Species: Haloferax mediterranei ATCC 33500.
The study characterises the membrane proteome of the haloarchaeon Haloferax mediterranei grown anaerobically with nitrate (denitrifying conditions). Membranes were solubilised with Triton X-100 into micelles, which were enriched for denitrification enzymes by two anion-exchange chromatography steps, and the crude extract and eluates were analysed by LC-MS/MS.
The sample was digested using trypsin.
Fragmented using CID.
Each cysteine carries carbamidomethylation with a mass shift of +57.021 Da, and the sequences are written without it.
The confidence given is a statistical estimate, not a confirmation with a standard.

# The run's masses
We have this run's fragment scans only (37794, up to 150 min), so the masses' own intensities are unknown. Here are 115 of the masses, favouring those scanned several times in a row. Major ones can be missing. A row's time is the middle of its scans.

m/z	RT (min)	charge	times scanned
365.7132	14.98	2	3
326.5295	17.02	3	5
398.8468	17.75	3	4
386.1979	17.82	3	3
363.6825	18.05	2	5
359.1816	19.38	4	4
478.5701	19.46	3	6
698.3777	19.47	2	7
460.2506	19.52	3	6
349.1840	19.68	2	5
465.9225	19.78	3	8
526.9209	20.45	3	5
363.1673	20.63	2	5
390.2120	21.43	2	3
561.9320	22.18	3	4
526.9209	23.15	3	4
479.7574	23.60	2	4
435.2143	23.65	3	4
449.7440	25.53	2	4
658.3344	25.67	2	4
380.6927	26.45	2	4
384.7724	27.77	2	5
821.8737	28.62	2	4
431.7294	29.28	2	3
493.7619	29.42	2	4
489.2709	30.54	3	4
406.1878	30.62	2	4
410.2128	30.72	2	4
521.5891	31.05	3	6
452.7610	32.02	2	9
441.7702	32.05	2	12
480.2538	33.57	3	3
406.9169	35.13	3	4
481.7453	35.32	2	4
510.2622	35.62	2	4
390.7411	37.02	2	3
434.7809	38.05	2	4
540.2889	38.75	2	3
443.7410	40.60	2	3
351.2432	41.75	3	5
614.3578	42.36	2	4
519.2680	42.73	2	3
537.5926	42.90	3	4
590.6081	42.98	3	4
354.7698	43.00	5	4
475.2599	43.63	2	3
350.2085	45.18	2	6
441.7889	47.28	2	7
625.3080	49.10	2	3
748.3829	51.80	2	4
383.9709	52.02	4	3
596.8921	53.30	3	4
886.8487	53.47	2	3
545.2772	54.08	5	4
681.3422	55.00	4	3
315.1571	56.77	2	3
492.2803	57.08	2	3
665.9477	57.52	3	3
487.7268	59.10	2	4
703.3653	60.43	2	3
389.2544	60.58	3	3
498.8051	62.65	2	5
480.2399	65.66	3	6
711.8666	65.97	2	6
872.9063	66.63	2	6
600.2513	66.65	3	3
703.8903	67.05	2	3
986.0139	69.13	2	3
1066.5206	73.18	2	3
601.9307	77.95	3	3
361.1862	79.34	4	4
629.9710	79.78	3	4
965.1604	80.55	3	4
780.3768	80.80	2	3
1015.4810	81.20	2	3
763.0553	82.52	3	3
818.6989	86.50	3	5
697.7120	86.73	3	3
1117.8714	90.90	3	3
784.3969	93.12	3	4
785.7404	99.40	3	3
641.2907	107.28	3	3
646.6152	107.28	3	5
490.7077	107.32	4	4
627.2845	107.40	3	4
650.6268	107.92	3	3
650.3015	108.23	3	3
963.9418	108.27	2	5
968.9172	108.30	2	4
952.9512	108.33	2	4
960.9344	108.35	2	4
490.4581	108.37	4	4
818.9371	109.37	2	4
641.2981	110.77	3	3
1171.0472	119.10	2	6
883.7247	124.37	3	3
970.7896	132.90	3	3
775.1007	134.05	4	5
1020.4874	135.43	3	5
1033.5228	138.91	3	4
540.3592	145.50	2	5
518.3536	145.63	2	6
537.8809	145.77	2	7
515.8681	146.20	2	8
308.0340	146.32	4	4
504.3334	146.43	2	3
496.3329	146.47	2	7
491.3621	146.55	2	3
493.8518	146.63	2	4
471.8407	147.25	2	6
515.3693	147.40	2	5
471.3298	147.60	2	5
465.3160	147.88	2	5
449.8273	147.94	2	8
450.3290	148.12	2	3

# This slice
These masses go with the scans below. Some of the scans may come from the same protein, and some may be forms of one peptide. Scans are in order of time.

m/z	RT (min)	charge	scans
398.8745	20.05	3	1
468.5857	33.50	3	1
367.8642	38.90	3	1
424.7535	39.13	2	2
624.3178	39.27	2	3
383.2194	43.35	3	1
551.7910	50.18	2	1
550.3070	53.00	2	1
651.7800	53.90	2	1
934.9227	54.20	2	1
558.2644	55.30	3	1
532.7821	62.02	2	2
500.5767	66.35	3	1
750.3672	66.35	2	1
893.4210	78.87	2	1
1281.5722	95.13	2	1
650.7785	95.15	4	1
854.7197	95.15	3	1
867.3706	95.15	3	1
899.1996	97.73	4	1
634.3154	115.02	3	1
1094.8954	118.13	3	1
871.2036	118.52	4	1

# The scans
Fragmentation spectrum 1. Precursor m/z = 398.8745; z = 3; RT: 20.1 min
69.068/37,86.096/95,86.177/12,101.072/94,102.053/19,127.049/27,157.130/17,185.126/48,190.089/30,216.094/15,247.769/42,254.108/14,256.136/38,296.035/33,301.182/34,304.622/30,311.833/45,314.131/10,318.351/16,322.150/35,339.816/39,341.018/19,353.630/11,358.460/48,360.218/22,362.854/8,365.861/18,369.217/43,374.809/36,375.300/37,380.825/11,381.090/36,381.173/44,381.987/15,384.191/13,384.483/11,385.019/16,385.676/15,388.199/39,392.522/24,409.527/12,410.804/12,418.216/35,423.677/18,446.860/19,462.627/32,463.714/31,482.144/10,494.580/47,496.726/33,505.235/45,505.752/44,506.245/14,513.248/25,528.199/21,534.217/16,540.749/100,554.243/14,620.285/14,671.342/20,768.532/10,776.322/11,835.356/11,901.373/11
Fragment assignments: none made
Sequence: not identified

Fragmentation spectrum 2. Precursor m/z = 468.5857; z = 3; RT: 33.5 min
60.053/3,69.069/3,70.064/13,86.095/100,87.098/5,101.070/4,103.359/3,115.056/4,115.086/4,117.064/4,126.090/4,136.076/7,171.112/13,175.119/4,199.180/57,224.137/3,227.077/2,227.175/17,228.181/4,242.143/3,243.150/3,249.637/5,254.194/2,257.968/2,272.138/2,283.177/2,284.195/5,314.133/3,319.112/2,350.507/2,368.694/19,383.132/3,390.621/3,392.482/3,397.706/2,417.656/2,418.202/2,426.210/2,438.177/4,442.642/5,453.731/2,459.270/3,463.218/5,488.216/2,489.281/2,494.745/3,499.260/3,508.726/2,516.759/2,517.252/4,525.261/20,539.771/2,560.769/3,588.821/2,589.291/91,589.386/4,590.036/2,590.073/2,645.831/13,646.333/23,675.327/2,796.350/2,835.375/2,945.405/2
Fragment assignments: 70.064 [immonium P], 86.095 [immonium L/I], 87.098 [immonium L/I iso1], 136.076 [immonium Y], 171.112 [internal-IG], 175.119 [y1+], 199.180 [a2+], 227.175 [b2+], 284.195 [b3+], 314.133 [internal-PTD], 368.694 [y6++], 426.210 [y7++], 525.261 [y9++], 560.769 [y10++], 589.291 [y11++], 645.831 [y12++]
Sequence: IIGAPTDYGANRR [near certain]
From: Arginase (speB, I3R530)

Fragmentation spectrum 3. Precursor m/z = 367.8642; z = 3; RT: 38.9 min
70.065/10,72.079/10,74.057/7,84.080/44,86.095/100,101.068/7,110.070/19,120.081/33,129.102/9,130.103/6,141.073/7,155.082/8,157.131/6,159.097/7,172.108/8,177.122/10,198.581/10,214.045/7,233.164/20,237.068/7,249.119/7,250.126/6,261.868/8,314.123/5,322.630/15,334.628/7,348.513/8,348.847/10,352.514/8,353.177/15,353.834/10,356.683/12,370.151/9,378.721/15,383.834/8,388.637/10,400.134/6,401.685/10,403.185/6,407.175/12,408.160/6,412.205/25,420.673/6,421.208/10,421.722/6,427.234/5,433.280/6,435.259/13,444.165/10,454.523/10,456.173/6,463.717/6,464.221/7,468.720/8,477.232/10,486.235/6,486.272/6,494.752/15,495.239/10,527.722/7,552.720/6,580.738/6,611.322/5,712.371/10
Fragment assignments: 86.095 [immonium L/I], 110.070 [immonium H], 120.081 [immonium F], 233.164 [a2+], 356.683 [y6++], 412.205 [y7-H2O++], 421.208 [y7++], 464.221 [b8++], 486.235 [y8-NH3++], 611.322 [y5+], 712.371 [y6+]
Sequence: LFETEHLGR [near certain]
From: Kinase anchor protein (BM92_14985, A0A059TY87)

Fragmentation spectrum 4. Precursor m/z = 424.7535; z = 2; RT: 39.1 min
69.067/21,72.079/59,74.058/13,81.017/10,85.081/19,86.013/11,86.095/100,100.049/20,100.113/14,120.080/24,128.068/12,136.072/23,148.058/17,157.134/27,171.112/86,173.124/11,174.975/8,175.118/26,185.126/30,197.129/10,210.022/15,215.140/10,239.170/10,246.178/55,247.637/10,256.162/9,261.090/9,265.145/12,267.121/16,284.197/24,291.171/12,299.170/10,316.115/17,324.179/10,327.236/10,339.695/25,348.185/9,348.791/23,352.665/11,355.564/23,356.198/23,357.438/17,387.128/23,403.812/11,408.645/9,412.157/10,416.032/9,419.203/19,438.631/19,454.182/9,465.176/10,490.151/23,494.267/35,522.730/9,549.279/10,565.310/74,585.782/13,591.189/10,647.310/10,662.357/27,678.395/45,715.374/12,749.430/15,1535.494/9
Fragment assignments: 72.079 [immonium V], 86.095 [immonium L/I], 171.112 [b2+], 175.118 [y1+], 247.637 [y4++], 284.197 [b3+], 339.695 [y6++], 494.267 [y4+], 565.310 [y5+], 678.395 [y6+], 749.430 [y7+]
Sequence: VAIAYVGR [near certain]
From: Peptidyl-prolyl cis-trans isomerase (C439_11023, M0IUX1)

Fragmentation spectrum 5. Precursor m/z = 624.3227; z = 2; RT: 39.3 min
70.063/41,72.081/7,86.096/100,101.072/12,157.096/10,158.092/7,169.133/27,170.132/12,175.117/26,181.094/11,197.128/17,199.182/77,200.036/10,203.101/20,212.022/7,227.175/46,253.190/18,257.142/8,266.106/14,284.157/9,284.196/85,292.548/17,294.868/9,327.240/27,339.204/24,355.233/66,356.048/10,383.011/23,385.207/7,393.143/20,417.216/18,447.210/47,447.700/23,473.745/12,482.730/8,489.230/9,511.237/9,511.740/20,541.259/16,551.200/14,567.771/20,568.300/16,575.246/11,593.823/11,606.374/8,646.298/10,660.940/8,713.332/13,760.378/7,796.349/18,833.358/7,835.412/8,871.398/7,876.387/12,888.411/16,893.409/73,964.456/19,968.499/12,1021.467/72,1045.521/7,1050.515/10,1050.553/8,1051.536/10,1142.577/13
Compared with scan 2, the neutral mass is about 156.10 Da lighter. Shared peaks include scan 2's b2+, b3+ and y1+. Shifted by that mass, divided by the ion's charge: scan 2's y9++ to 447.210 (y8++ here), y11++ to 511.237 (y10++ here), y12++ to 567.771 (y11++ here).
Fragment assignments: 70.063 [immonium P], 86.096 [immonium L/I], 158.092 [y1-NH3+], 175.117 [y1+], 199.182 [a2+], 227.175 [b2+], 284.196 [b3+], 327.240 [a4+], 339.204 [internal-IGAP], 355.233 [b4+], 417.216 [y4+], 447.210 [y8++], 482.730 [y9++], 511.237 [y10++], 567.771 [y11++], 796.349 [y7+], 876.387 [y8-NH3+], 893.409 [y8+], 964.456 [y9+], 1021.467 [y10+]
Sequence: IIGAPTDYGANR [near certain]
From: Arginase (speB, I3R530)

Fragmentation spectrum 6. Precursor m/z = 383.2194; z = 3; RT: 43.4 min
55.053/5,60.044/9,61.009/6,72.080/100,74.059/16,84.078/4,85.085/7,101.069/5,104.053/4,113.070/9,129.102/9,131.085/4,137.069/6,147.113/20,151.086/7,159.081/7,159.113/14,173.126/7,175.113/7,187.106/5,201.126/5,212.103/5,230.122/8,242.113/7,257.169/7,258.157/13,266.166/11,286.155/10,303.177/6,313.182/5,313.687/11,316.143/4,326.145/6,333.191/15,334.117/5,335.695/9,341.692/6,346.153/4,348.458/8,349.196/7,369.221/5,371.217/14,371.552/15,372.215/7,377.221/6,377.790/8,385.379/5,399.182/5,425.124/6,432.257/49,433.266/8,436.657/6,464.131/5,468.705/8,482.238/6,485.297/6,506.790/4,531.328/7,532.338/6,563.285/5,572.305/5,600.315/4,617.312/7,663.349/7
Fragment assignments: none made
Sequence: none found

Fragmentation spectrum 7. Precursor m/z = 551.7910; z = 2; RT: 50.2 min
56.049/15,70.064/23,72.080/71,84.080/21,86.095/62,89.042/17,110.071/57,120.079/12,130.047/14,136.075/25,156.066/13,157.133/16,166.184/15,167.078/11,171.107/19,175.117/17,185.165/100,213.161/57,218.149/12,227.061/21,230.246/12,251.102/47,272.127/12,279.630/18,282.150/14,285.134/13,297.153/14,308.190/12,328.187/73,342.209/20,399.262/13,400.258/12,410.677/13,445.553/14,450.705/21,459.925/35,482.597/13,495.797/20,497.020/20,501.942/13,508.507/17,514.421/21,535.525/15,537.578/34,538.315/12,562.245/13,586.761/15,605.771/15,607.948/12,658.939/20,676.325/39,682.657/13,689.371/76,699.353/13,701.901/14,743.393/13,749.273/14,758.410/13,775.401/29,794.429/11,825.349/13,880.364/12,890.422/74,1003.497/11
Fragment assignments: 72.080 [immonium V], 86.095 [immonium L/I], 175.117 [y1+], 185.165 [a2+], 213.161 [b2+], 328.187 [b3+], 676.325 [y6+], 775.401 [y7+], 890.422 [y8+], 1003.497 [y9+]
Sequence: VLDVGELSDR [near certain]
From: phosphoribosylglycinamide formyltransferase 1 (BM92_03750, A0A059TQH8)

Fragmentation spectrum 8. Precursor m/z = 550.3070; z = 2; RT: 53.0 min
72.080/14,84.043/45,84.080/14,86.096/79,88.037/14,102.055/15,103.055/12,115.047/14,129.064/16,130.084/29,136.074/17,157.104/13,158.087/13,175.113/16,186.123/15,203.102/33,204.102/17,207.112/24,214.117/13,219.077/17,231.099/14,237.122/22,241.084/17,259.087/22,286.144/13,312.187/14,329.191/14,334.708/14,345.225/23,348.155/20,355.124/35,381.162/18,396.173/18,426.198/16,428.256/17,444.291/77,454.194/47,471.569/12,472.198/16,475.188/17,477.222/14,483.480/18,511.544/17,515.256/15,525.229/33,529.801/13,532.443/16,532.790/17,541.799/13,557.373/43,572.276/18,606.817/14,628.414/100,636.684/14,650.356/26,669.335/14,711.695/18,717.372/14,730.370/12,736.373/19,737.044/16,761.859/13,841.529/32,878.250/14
Fragment assignments: 72.080 [immonium V], 84.043 [immonium E-H2O], 86.096 [immonium L/I], 102.055 [a1+], 231.099 [a2+], 241.084 [b2-H2O+], 345.225 [y3+], 355.124 [b3-H2O+], 444.291 [y4+], 454.194 [b4-H2O+], 472.198 [b4+], 525.229 [b5-H2O+], 541.799 [precursor-NH3++], 557.373 [y5+], 628.414 [y6+], 841.529 [y8+]
Sequence: EENVAIVGLR [near certain]
From: Arginase (speB, I3R530)

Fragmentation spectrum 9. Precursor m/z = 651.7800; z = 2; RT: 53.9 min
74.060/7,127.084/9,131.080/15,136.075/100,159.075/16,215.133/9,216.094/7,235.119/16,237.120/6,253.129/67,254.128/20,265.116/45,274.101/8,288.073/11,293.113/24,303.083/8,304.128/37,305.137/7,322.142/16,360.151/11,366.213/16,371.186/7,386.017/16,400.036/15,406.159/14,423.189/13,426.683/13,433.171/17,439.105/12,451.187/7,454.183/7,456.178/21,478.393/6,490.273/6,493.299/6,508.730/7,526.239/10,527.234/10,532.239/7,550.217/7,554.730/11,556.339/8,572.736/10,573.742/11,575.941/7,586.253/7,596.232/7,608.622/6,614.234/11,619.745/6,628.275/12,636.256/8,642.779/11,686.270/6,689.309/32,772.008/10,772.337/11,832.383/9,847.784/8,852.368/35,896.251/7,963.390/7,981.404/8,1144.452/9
Fragment assignments: 74.060 [immonium T], 131.080 [a2+], 136.075 [immonium Y], 159.075 [b2+], 235.119 [y2-H2O+], 237.120 [internal-TY-CO], 253.129 [y2+], 265.116 [internal-TY], 293.113 [internal-YE], 304.128 [b3-H2O+], 322.142 [b3+], 366.213 [y3+], 423.189 [a4+], 426.683 [y6++], 433.171 [b4-H2O+], 451.187 [b4+], 526.239 [y4+], 572.736 [y8++], 596.232 [b5-H2O+], 614.234 [b5+], 642.779 [precursor-H2O++], 689.309 [y5+], 852.368 [y6+], 963.390 [y7-H2O+], 981.404 [y7+], 1144.452 [y8+]
Sequence: GTYEYYCIPH [near certain]
From: Copper-binding plastocyanin like protein (pcy, I3R9L7)

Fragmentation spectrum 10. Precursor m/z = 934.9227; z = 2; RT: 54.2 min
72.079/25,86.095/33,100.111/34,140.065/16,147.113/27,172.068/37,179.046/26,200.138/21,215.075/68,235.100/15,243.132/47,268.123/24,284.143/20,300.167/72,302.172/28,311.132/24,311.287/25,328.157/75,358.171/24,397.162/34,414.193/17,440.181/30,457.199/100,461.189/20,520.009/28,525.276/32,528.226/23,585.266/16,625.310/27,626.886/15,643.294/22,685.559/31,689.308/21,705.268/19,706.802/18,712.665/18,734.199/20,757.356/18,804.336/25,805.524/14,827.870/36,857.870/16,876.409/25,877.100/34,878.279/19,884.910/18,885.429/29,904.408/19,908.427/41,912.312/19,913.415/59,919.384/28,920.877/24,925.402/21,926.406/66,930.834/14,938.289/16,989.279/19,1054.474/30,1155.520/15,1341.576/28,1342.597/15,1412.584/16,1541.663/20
Fragment assignments: 86.095 [immonium L/I], 147.113 [y1+], 215.075 [b2+], 300.167 [a3+], 311.132 [b3-NH3+], 328.157 [b3+], 440.181 [b4-NH3+], 457.199 [b4+], 528.226 [b5+], 585.266 [b6+], 625.310 [y5+], 706.802 [y12++], 827.870 [y14++], 884.910 [y15++], 926.406 [precursor-NH3++], 1054.474 [y8+], 1155.520 [y9+], 1341.576 [y11+], 1541.663 [y13+]
Sequence: (carb)-GNLEAGETYEHTFETK [very likely]
From: Copper-binding plastocyanin like protein (pcy, I3R9L7)

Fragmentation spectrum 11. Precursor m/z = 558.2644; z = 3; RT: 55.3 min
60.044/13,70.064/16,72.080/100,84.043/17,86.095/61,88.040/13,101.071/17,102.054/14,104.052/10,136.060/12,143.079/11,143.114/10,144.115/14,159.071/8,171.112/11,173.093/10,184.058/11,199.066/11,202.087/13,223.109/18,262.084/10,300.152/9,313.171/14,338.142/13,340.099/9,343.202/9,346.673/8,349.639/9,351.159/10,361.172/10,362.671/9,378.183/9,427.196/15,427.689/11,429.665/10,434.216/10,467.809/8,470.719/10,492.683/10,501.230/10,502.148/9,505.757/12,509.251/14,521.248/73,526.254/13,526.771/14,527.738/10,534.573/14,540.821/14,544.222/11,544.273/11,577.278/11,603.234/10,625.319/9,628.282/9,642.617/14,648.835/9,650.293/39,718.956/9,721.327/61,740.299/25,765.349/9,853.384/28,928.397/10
Fragment assignments: 60.044 [immonium S], 72.080 [immonium V], 84.043 [immonium E-H2O], 86.095 [immonium L/I], 102.054 [a1+], 104.052 [immonium M], 143.079 [internal-AA], 171.112 [internal-VA], 173.093 [a2+], 300.152 [internal-VAE], 338.142 [b3+], 427.196 [b8++], 434.216 [y4+], 521.248 [y5+], 650.293 [y6+], 721.327 [y7+], 740.299 [b7+], 853.384 [b8+]
Sequence: EAHAAMELVAESGAMR [very likely]
From: Arginase (speB, I3R530)

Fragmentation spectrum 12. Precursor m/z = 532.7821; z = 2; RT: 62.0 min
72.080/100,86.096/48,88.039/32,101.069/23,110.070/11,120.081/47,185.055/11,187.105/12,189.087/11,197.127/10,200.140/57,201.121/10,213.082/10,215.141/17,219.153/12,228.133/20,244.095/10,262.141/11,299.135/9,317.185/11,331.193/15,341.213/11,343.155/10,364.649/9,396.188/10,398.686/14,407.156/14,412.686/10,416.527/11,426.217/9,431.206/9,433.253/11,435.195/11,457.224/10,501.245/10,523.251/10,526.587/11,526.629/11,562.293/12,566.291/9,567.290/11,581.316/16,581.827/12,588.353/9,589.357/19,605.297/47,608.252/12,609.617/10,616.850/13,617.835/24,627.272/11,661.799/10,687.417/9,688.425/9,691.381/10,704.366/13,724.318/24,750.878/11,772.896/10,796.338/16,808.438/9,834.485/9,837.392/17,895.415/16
Fragment assignments: none made
Sequence: no confident match

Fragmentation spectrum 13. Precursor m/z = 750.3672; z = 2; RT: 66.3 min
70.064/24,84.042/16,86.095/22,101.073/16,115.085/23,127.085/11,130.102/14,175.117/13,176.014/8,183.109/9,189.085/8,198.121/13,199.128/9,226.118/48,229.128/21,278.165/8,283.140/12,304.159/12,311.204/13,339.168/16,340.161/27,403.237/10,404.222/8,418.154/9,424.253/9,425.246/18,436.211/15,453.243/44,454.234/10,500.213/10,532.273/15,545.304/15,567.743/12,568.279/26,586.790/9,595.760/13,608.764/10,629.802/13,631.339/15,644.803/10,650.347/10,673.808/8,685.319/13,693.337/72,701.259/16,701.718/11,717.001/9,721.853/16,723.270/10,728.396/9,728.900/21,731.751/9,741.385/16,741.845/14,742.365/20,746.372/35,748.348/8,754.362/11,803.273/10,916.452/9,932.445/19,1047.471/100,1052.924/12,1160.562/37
Fragment assignments: 70.064 [immonium P], 86.095 [immonium L/I], 175.117 [y1+], 198.121 [internal-PQ-CO], 226.118 [internal-PQ], 283.140 [internal-GPQ], 304.159 [y2+], 340.161 [b4+], 403.237 [y3+], 436.211 [b5-NH3+], 453.243 [b5+], 532.273 [y4+], 568.279 [b6+], 631.339 [y5+], 644.803 [y10++], 693.337 [y11++], 721.853 [y12++], 741.845 [precursor-NH3++], 746.372 [y6+], 754.362 [b7+], 932.445 [y7+], 1047.471 [y8+], 1160.562 [y9+]
Sequence: GGPQIDWDVEVER [near certain]
From: Uncharacterized protein (HFX_6075, I3RAE2)

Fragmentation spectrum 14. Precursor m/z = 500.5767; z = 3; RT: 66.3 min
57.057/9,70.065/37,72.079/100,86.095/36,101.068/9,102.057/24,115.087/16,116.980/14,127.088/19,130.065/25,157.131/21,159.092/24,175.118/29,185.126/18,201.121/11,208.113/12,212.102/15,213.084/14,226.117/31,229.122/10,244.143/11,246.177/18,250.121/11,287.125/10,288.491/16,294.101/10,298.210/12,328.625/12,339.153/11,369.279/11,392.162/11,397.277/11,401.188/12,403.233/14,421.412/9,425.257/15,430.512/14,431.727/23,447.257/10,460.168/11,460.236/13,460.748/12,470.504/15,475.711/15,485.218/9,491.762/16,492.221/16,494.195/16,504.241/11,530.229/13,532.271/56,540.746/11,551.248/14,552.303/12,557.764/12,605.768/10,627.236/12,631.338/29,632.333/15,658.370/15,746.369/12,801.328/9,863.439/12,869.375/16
The same neutral mass as scan 13, at another charge and at about the same time. Recurring here: scan 13's y1+, y3+, y4+, y5+ and y6+.
Fragment assignments: 70.065 [immonium P], 72.079 [immonium V], 86.095 [immonium L/I], 159.092 [immonium W], 175.118 [y1+], 212.102 [b3+], 403.233 [y3+], 532.271 [y4+], 551.248 [b6-NH3+], 631.338 [y5+], 746.369 [y6+], 869.375 [b8+]
Sequence: GGPQIDWDVEVER [near certain]
From: Uncharacterized protein (HFX_6075, I3RAE2)

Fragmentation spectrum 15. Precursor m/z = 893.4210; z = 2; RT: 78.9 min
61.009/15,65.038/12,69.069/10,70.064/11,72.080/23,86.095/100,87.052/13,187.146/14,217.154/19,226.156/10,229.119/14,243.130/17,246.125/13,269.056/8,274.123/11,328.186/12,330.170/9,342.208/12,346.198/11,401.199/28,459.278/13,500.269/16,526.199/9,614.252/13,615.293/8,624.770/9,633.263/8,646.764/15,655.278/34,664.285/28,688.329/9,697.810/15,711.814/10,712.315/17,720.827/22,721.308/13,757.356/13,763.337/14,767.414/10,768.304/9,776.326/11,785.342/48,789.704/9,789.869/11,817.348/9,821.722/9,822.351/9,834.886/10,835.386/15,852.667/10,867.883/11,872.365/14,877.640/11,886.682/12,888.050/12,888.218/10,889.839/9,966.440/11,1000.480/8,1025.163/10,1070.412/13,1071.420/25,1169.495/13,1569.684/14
Fragment assignments: 70.064 [immonium P], 72.080 [immonium V], 86.095 [immonium L/I], 217.154 [y2+], 229.119 [internal-EV], 246.125 [a2+], 274.123 [b2+], 328.186 [y3-H2O+], 346.198 [y3+], 459.278 [y4+], 655.278 [b12-H2O++], 664.285 [b12++], 711.814 [b13-H2O++], 712.315 [b13-NH3++], 720.827 [b13++], 768.304 [b6+], 776.326 [b14-H2O++], 785.342 [b14++], 834.886 [b15++], 835.386 [b15++ iso1], 1070.412 [b9+], 1169.495 [b10+], 1569.684 [b14+]
Sequence: CIPHEMNGMVGTIEVV [near certain]
From: Copper-binding plastocyanin like protein (pcy, I3R9L7)

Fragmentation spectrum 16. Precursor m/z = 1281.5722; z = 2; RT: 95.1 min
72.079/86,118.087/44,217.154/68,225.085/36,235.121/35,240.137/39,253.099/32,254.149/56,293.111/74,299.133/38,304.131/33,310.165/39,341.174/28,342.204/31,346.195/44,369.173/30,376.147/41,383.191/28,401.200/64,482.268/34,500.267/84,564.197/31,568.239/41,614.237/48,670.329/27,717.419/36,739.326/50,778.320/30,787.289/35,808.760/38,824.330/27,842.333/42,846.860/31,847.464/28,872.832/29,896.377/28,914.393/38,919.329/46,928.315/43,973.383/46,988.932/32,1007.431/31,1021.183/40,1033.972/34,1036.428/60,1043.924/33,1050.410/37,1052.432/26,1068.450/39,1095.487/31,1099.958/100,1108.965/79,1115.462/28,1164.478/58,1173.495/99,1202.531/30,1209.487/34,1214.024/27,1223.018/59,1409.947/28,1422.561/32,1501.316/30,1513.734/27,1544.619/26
Against scan 15, this peptide measures about 776.30 Da heavier. Recurring here: scan 15's y2+ and y3+. Shifted by that mass, divided by the ion's charge: that scan's b2+ to 1050.410 (b8+ here), b6+ to 1544.619 (b12+ here), b12++ to 1052.432 (b18++ here), b13++ to 1108.965 (b19++ here), b14++ to 1173.495 (b20++ here).
Fragment assignments: 72.079 [immonium V], 118.087 [y1+], 217.154 [y2+], 304.131 [b3-H2O+], 346.195 [y3+], 401.200 [internal-GTIE], 614.237 [b5+], 847.464 [y8+], 919.329 [b7-H2O+], 973.383 [b16++], 1043.924 [b18-NH3++], 1050.410 [b8+], 1052.432 [b18++], 1099.958 [b19-H2O++], 1108.965 [b19++], 1164.478 [b20-H2O++], 1173.495 [b20++], 1202.531 [y20++], 1214.024 [b21-H2O++], 1223.018 [b21++], 1544.619 [b12+]
Sequence: GTYEYYCIPHEMNGMVGTIEVV [very likely]
From: Copper-binding plastocyanin like protein (pcy, I3R9L7)

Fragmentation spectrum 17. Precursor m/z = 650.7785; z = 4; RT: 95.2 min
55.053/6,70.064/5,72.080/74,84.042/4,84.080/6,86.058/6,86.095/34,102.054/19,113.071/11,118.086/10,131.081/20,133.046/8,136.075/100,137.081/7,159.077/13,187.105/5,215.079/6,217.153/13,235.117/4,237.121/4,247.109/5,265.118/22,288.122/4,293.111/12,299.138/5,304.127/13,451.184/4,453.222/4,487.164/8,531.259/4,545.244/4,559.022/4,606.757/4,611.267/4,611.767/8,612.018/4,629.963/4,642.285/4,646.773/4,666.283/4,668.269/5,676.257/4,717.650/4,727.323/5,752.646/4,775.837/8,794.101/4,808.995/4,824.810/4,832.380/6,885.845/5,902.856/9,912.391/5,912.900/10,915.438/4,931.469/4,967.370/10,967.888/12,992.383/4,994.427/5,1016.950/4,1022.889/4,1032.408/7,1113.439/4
Fragment assignments: 70.064 [immonium P], 72.080 [immonium V], 86.095 [immonium L/I], 102.054 [immonium E], 118.086 [y1+], 131.081 [a2+], 136.075 [immonium Y], 159.077 [b2+], 217.153 [y2+], 235.117 [internal-PH], 247.109 [internal-TY-H2O], 265.118 [internal-TY], 304.127 [b3-H2O+], 451.184 [b4+], 487.164 [internal-YYC], 727.323 [y13++], 775.837 [y14++], 832.380 [y15++], 912.391 [y16++], 912.900 [y16++ iso1], 992.383 [b16++], 1032.408 [b8-H2O+]
Sequence: GTYEYYCIPHEMNGMVGTIEVV with a calcium ion in place of two protons (+37.947 Da); the site is not settled [toss-up]
From: Copper-binding plastocyanin like protein (pcy, I3R9L7), if the peptide is right

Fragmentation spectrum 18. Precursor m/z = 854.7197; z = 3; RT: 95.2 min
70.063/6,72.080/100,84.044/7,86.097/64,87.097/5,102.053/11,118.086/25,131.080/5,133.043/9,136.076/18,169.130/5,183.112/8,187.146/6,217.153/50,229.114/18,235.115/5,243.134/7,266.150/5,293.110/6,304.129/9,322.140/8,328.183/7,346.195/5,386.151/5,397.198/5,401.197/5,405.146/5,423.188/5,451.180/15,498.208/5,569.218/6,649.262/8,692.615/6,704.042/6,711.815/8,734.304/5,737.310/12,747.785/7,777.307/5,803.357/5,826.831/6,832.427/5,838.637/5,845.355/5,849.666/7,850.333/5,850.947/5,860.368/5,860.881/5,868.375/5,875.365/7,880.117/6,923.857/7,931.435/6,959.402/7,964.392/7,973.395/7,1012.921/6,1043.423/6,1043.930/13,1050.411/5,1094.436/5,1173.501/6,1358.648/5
Same neutral mass as scan 16, in a different charge state and at about the same time. Recurring here: that scan's b8+, b16++, b20++, y1+, y2+ and y3+.
Fragment assignments: 70.063 [immonium P], 72.080 [immonium V], 84.044 [immonium E-H2O], 86.097 [immonium L/I], 102.053 [immonium E], 118.086 [y1+], 131.080 [a2+], 133.043 [immonium C(cam)], 136.076 [immonium Y], 217.153 [y2+], 243.134 [internal-IE], 293.110 [internal-YE], 304.129 [b3-H2O+], 322.140 [b3+], 328.183 [y3-H2O+], 346.195 [y3+], 423.188 [a4+], 451.180 [b4+], 777.307 [b6+], 923.857 [b15++], 964.392 [b16-H2O++], 973.395 [b16++], 1043.423 [b18-H2O++], 1043.930 [b18-NH3++], 1050.411 [b8+], 1173.501 [b20++]
Sequence: GTYEYYCIPHEMNGMVGTIEVV [very likely]
From: Copper-binding plastocyanin like protein (pcy, I3R9L7)

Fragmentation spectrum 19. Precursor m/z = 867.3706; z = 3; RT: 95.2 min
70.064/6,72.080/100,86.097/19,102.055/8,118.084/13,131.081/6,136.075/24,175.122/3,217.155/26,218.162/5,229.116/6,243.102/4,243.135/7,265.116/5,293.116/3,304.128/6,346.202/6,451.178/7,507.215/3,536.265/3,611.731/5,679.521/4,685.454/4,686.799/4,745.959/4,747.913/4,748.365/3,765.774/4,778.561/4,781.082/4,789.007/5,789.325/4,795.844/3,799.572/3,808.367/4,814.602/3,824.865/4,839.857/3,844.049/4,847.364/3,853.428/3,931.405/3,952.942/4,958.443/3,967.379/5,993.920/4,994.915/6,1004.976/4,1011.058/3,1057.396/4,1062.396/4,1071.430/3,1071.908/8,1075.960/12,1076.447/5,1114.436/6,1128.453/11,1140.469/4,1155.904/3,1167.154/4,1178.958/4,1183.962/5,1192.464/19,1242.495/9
Fragment assignments: 70.064 [immonium P], 72.080 [immonium V], 86.097 [immonium L/I], 102.055 [immonium E], 118.084 [y1+], 131.081 [a2+], 136.075 [immonium Y], 217.155 [y2+], 229.116 [internal-EV], 265.116 [internal-TY], 304.128 [b3-H2O+], 346.202 [y3+], 451.178 [b4+], 993.920 [y17++], 1062.396 [b18-H2O++], 1071.430 [b18++], 1183.962 [b20-NH3++], 1192.464 [b20++]
Sequence: GTYEYYCIPHEMNGMVGTIEVV plus a potassium ion in place of a proton (+37.956 Da), site not determined [toss-up]
From: Copper-binding plastocyanin like protein (pcy, I3R9L7), if the peptide is right

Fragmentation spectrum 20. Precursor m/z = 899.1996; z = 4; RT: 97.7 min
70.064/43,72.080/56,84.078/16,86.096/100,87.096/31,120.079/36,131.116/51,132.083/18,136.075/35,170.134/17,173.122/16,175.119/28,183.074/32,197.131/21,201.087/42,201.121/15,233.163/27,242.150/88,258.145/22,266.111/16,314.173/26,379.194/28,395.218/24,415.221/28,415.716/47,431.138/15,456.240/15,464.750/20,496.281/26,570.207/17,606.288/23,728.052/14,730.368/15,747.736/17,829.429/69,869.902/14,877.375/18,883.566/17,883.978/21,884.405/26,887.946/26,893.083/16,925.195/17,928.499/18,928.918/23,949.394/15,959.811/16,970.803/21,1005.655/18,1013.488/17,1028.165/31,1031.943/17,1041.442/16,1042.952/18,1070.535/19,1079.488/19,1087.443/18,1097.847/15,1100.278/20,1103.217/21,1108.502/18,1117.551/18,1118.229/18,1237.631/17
Fragment assignments: none made
Sequence: unassigned

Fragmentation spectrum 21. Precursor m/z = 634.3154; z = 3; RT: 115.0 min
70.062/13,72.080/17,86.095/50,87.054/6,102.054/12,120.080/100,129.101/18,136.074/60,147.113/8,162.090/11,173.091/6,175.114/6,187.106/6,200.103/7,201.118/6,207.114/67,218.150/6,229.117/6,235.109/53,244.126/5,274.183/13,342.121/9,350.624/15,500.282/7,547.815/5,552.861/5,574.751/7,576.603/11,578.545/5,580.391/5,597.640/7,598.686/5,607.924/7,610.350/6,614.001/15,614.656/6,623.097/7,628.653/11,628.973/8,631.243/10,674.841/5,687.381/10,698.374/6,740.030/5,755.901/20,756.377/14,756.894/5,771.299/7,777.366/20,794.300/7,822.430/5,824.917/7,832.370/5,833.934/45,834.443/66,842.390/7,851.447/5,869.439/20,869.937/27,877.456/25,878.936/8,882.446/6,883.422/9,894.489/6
Fragment assignments: none made
Sequence: none found

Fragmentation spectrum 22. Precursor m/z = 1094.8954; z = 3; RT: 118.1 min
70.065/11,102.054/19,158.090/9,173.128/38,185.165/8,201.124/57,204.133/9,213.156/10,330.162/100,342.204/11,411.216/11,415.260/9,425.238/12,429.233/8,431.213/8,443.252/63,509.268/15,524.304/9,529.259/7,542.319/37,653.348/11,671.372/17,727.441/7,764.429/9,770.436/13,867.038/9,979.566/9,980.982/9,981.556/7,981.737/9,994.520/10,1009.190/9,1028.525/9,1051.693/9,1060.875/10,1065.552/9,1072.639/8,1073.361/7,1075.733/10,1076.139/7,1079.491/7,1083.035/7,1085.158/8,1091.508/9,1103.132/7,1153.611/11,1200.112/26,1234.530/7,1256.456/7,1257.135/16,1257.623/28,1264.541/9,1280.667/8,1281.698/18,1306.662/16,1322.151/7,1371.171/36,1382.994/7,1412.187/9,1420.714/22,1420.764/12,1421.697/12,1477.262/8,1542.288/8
Fragment assignments: 70.065 [immonium P], 102.054 [immonium E], 173.128 [a2+], 201.124 [b2+], 204.133 [y2+], 330.162 [b3+], 342.204 [internal-ELV], 425.238 [b4-H2O+], 443.252 [b4+], 509.268 [y5+], 524.304 [b5-H2O+], 542.319 [b5+], 653.348 [b6-H2O+], 671.372 [b6+], 764.429 [y8+], 770.436 [b7+], 980.982 [y19++], 994.520 [y10+], 1065.552 [y11+], 1200.112 [y23++], 1257.135 [y24++], 1306.662 [y25++], 1371.171 [y26++], 1412.187 [y27-NH3++], 1420.714 [y27++], 1477.262 [y28++]
Sequence: SLELVEVNPILDEHNETATLATELAASAFGK [very likely]
From: Arginase (speB, I3R530)

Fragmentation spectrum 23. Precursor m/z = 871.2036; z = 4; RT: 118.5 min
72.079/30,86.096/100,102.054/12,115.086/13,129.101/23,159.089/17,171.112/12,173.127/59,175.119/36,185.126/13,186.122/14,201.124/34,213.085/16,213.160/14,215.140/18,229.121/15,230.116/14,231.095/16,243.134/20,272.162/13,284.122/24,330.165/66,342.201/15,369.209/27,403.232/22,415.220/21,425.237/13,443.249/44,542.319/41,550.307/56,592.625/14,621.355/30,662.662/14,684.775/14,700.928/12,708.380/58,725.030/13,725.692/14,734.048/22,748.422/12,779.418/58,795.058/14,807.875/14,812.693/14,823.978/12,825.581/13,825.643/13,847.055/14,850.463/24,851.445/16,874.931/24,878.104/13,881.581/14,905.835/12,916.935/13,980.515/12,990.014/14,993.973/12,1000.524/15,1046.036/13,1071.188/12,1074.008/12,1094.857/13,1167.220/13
Fragment assignments: 72.079 [immonium V], 86.096 [immonium L/I], 102.054 [immonium E], 173.127 [a2+], 175.119 [y1+], 201.124 [b2+], 213.160 [internal-LV], 215.140 [internal-TL], 229.121 [internal-VE], 230.116 [internal-AAS], 243.134 [internal-LE], 330.165 [b3+], 342.201 [internal-ELV], 415.220 [internal-LATE], 425.237 [b4-H2O+], 443.249 [b4+], 542.319 [b5+], 550.307 [y4+], 621.355 [y5+], 708.380 [y6+], 779.418 [y7+], 850.463 [y8+]
Sequence: SLELVEVNPILDEHNETATLATELAASAFGK(carb)R [toss-up]
From: Arginase (speB, I3R530), if the peptide is right

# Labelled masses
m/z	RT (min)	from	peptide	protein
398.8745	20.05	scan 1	unassigned	-
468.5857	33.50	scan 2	IIGAPTDYGANRR	speB
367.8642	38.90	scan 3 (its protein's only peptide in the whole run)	LFETEHLGR	Kinase anchor protein (A0A059TY87) (rests on one peptide)
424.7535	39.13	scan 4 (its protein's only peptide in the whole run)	VAIAYVGR	Peptidyl-prolyl cis-trans isomerase (M0IUX1) (rests on one peptide)
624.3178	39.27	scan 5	IIGAPTDYGANR	speB
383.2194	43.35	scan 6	unassigned	-
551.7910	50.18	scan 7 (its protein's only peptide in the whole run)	VLDVGELSDR	phosphoribosylglycinamide formyltransferase 1 (A0A059TQH8) (rests on one peptide)
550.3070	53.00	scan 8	EENVAIVGLR	speB
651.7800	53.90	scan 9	GTYEYYCIPH	pcy
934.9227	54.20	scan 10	(carb)-GNLEAGETYEHTFETK	pcy
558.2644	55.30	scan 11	EAHAAMELVAESGAMR	speB
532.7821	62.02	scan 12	unassigned	-
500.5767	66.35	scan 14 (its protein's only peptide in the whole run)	GGPQIDWDVEVER	Uncharacterized protein (I3RAE2) (rests on one peptide)
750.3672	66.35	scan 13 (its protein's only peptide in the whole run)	GGPQIDWDVEVER	Uncharacterized protein (I3RAE2) (rests on one peptide)
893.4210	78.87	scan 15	CIPHEMNGMVGTIEVV	pcy
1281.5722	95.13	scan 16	GTYEYYCIPHEMNGMVGTIEVV	pcy
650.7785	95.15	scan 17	GTYEYYCIPHEMNGMVGTIEVV plus a calcium ion in place of two protons (+37.947 Da), site not determined (only a guess)	pcy, if the peptide is right
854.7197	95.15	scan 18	GTYEYYCIPHEMNGMVGTIEVV	pcy
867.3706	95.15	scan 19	GTYEYYCIPHEMNGMVGTIEVV with a potassium ion in place of a proton (+37.956 Da); the site is not settled (only a guess)	pcy, if the peptide is right
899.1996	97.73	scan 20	unassigned	-
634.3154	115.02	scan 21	unassigned	-
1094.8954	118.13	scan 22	SLELVEVNPILDEHNETATLATELAASAFGK	speB
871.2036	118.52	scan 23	SLELVEVNPILDEHNETATLATELAASAFGK(carb)R (only a guess)	speB, if the peptide is right

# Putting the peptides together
- Scans 2, 5, 8, 11 and 22: 5 peptides of Arginase (speB, I3R530). These scans cover residues 7-19, 166-175 and 250-296 of its 299 residues. Scan 23 may belong here too.
- Scans 9, 10, 15, 16 and 18: 4 peptides of Copper-binding plastocyanin like protein (pcy, I3R9L7). These scans cover residues 136-173 of its 173 residues. Scans 17 and 19 may belong here too.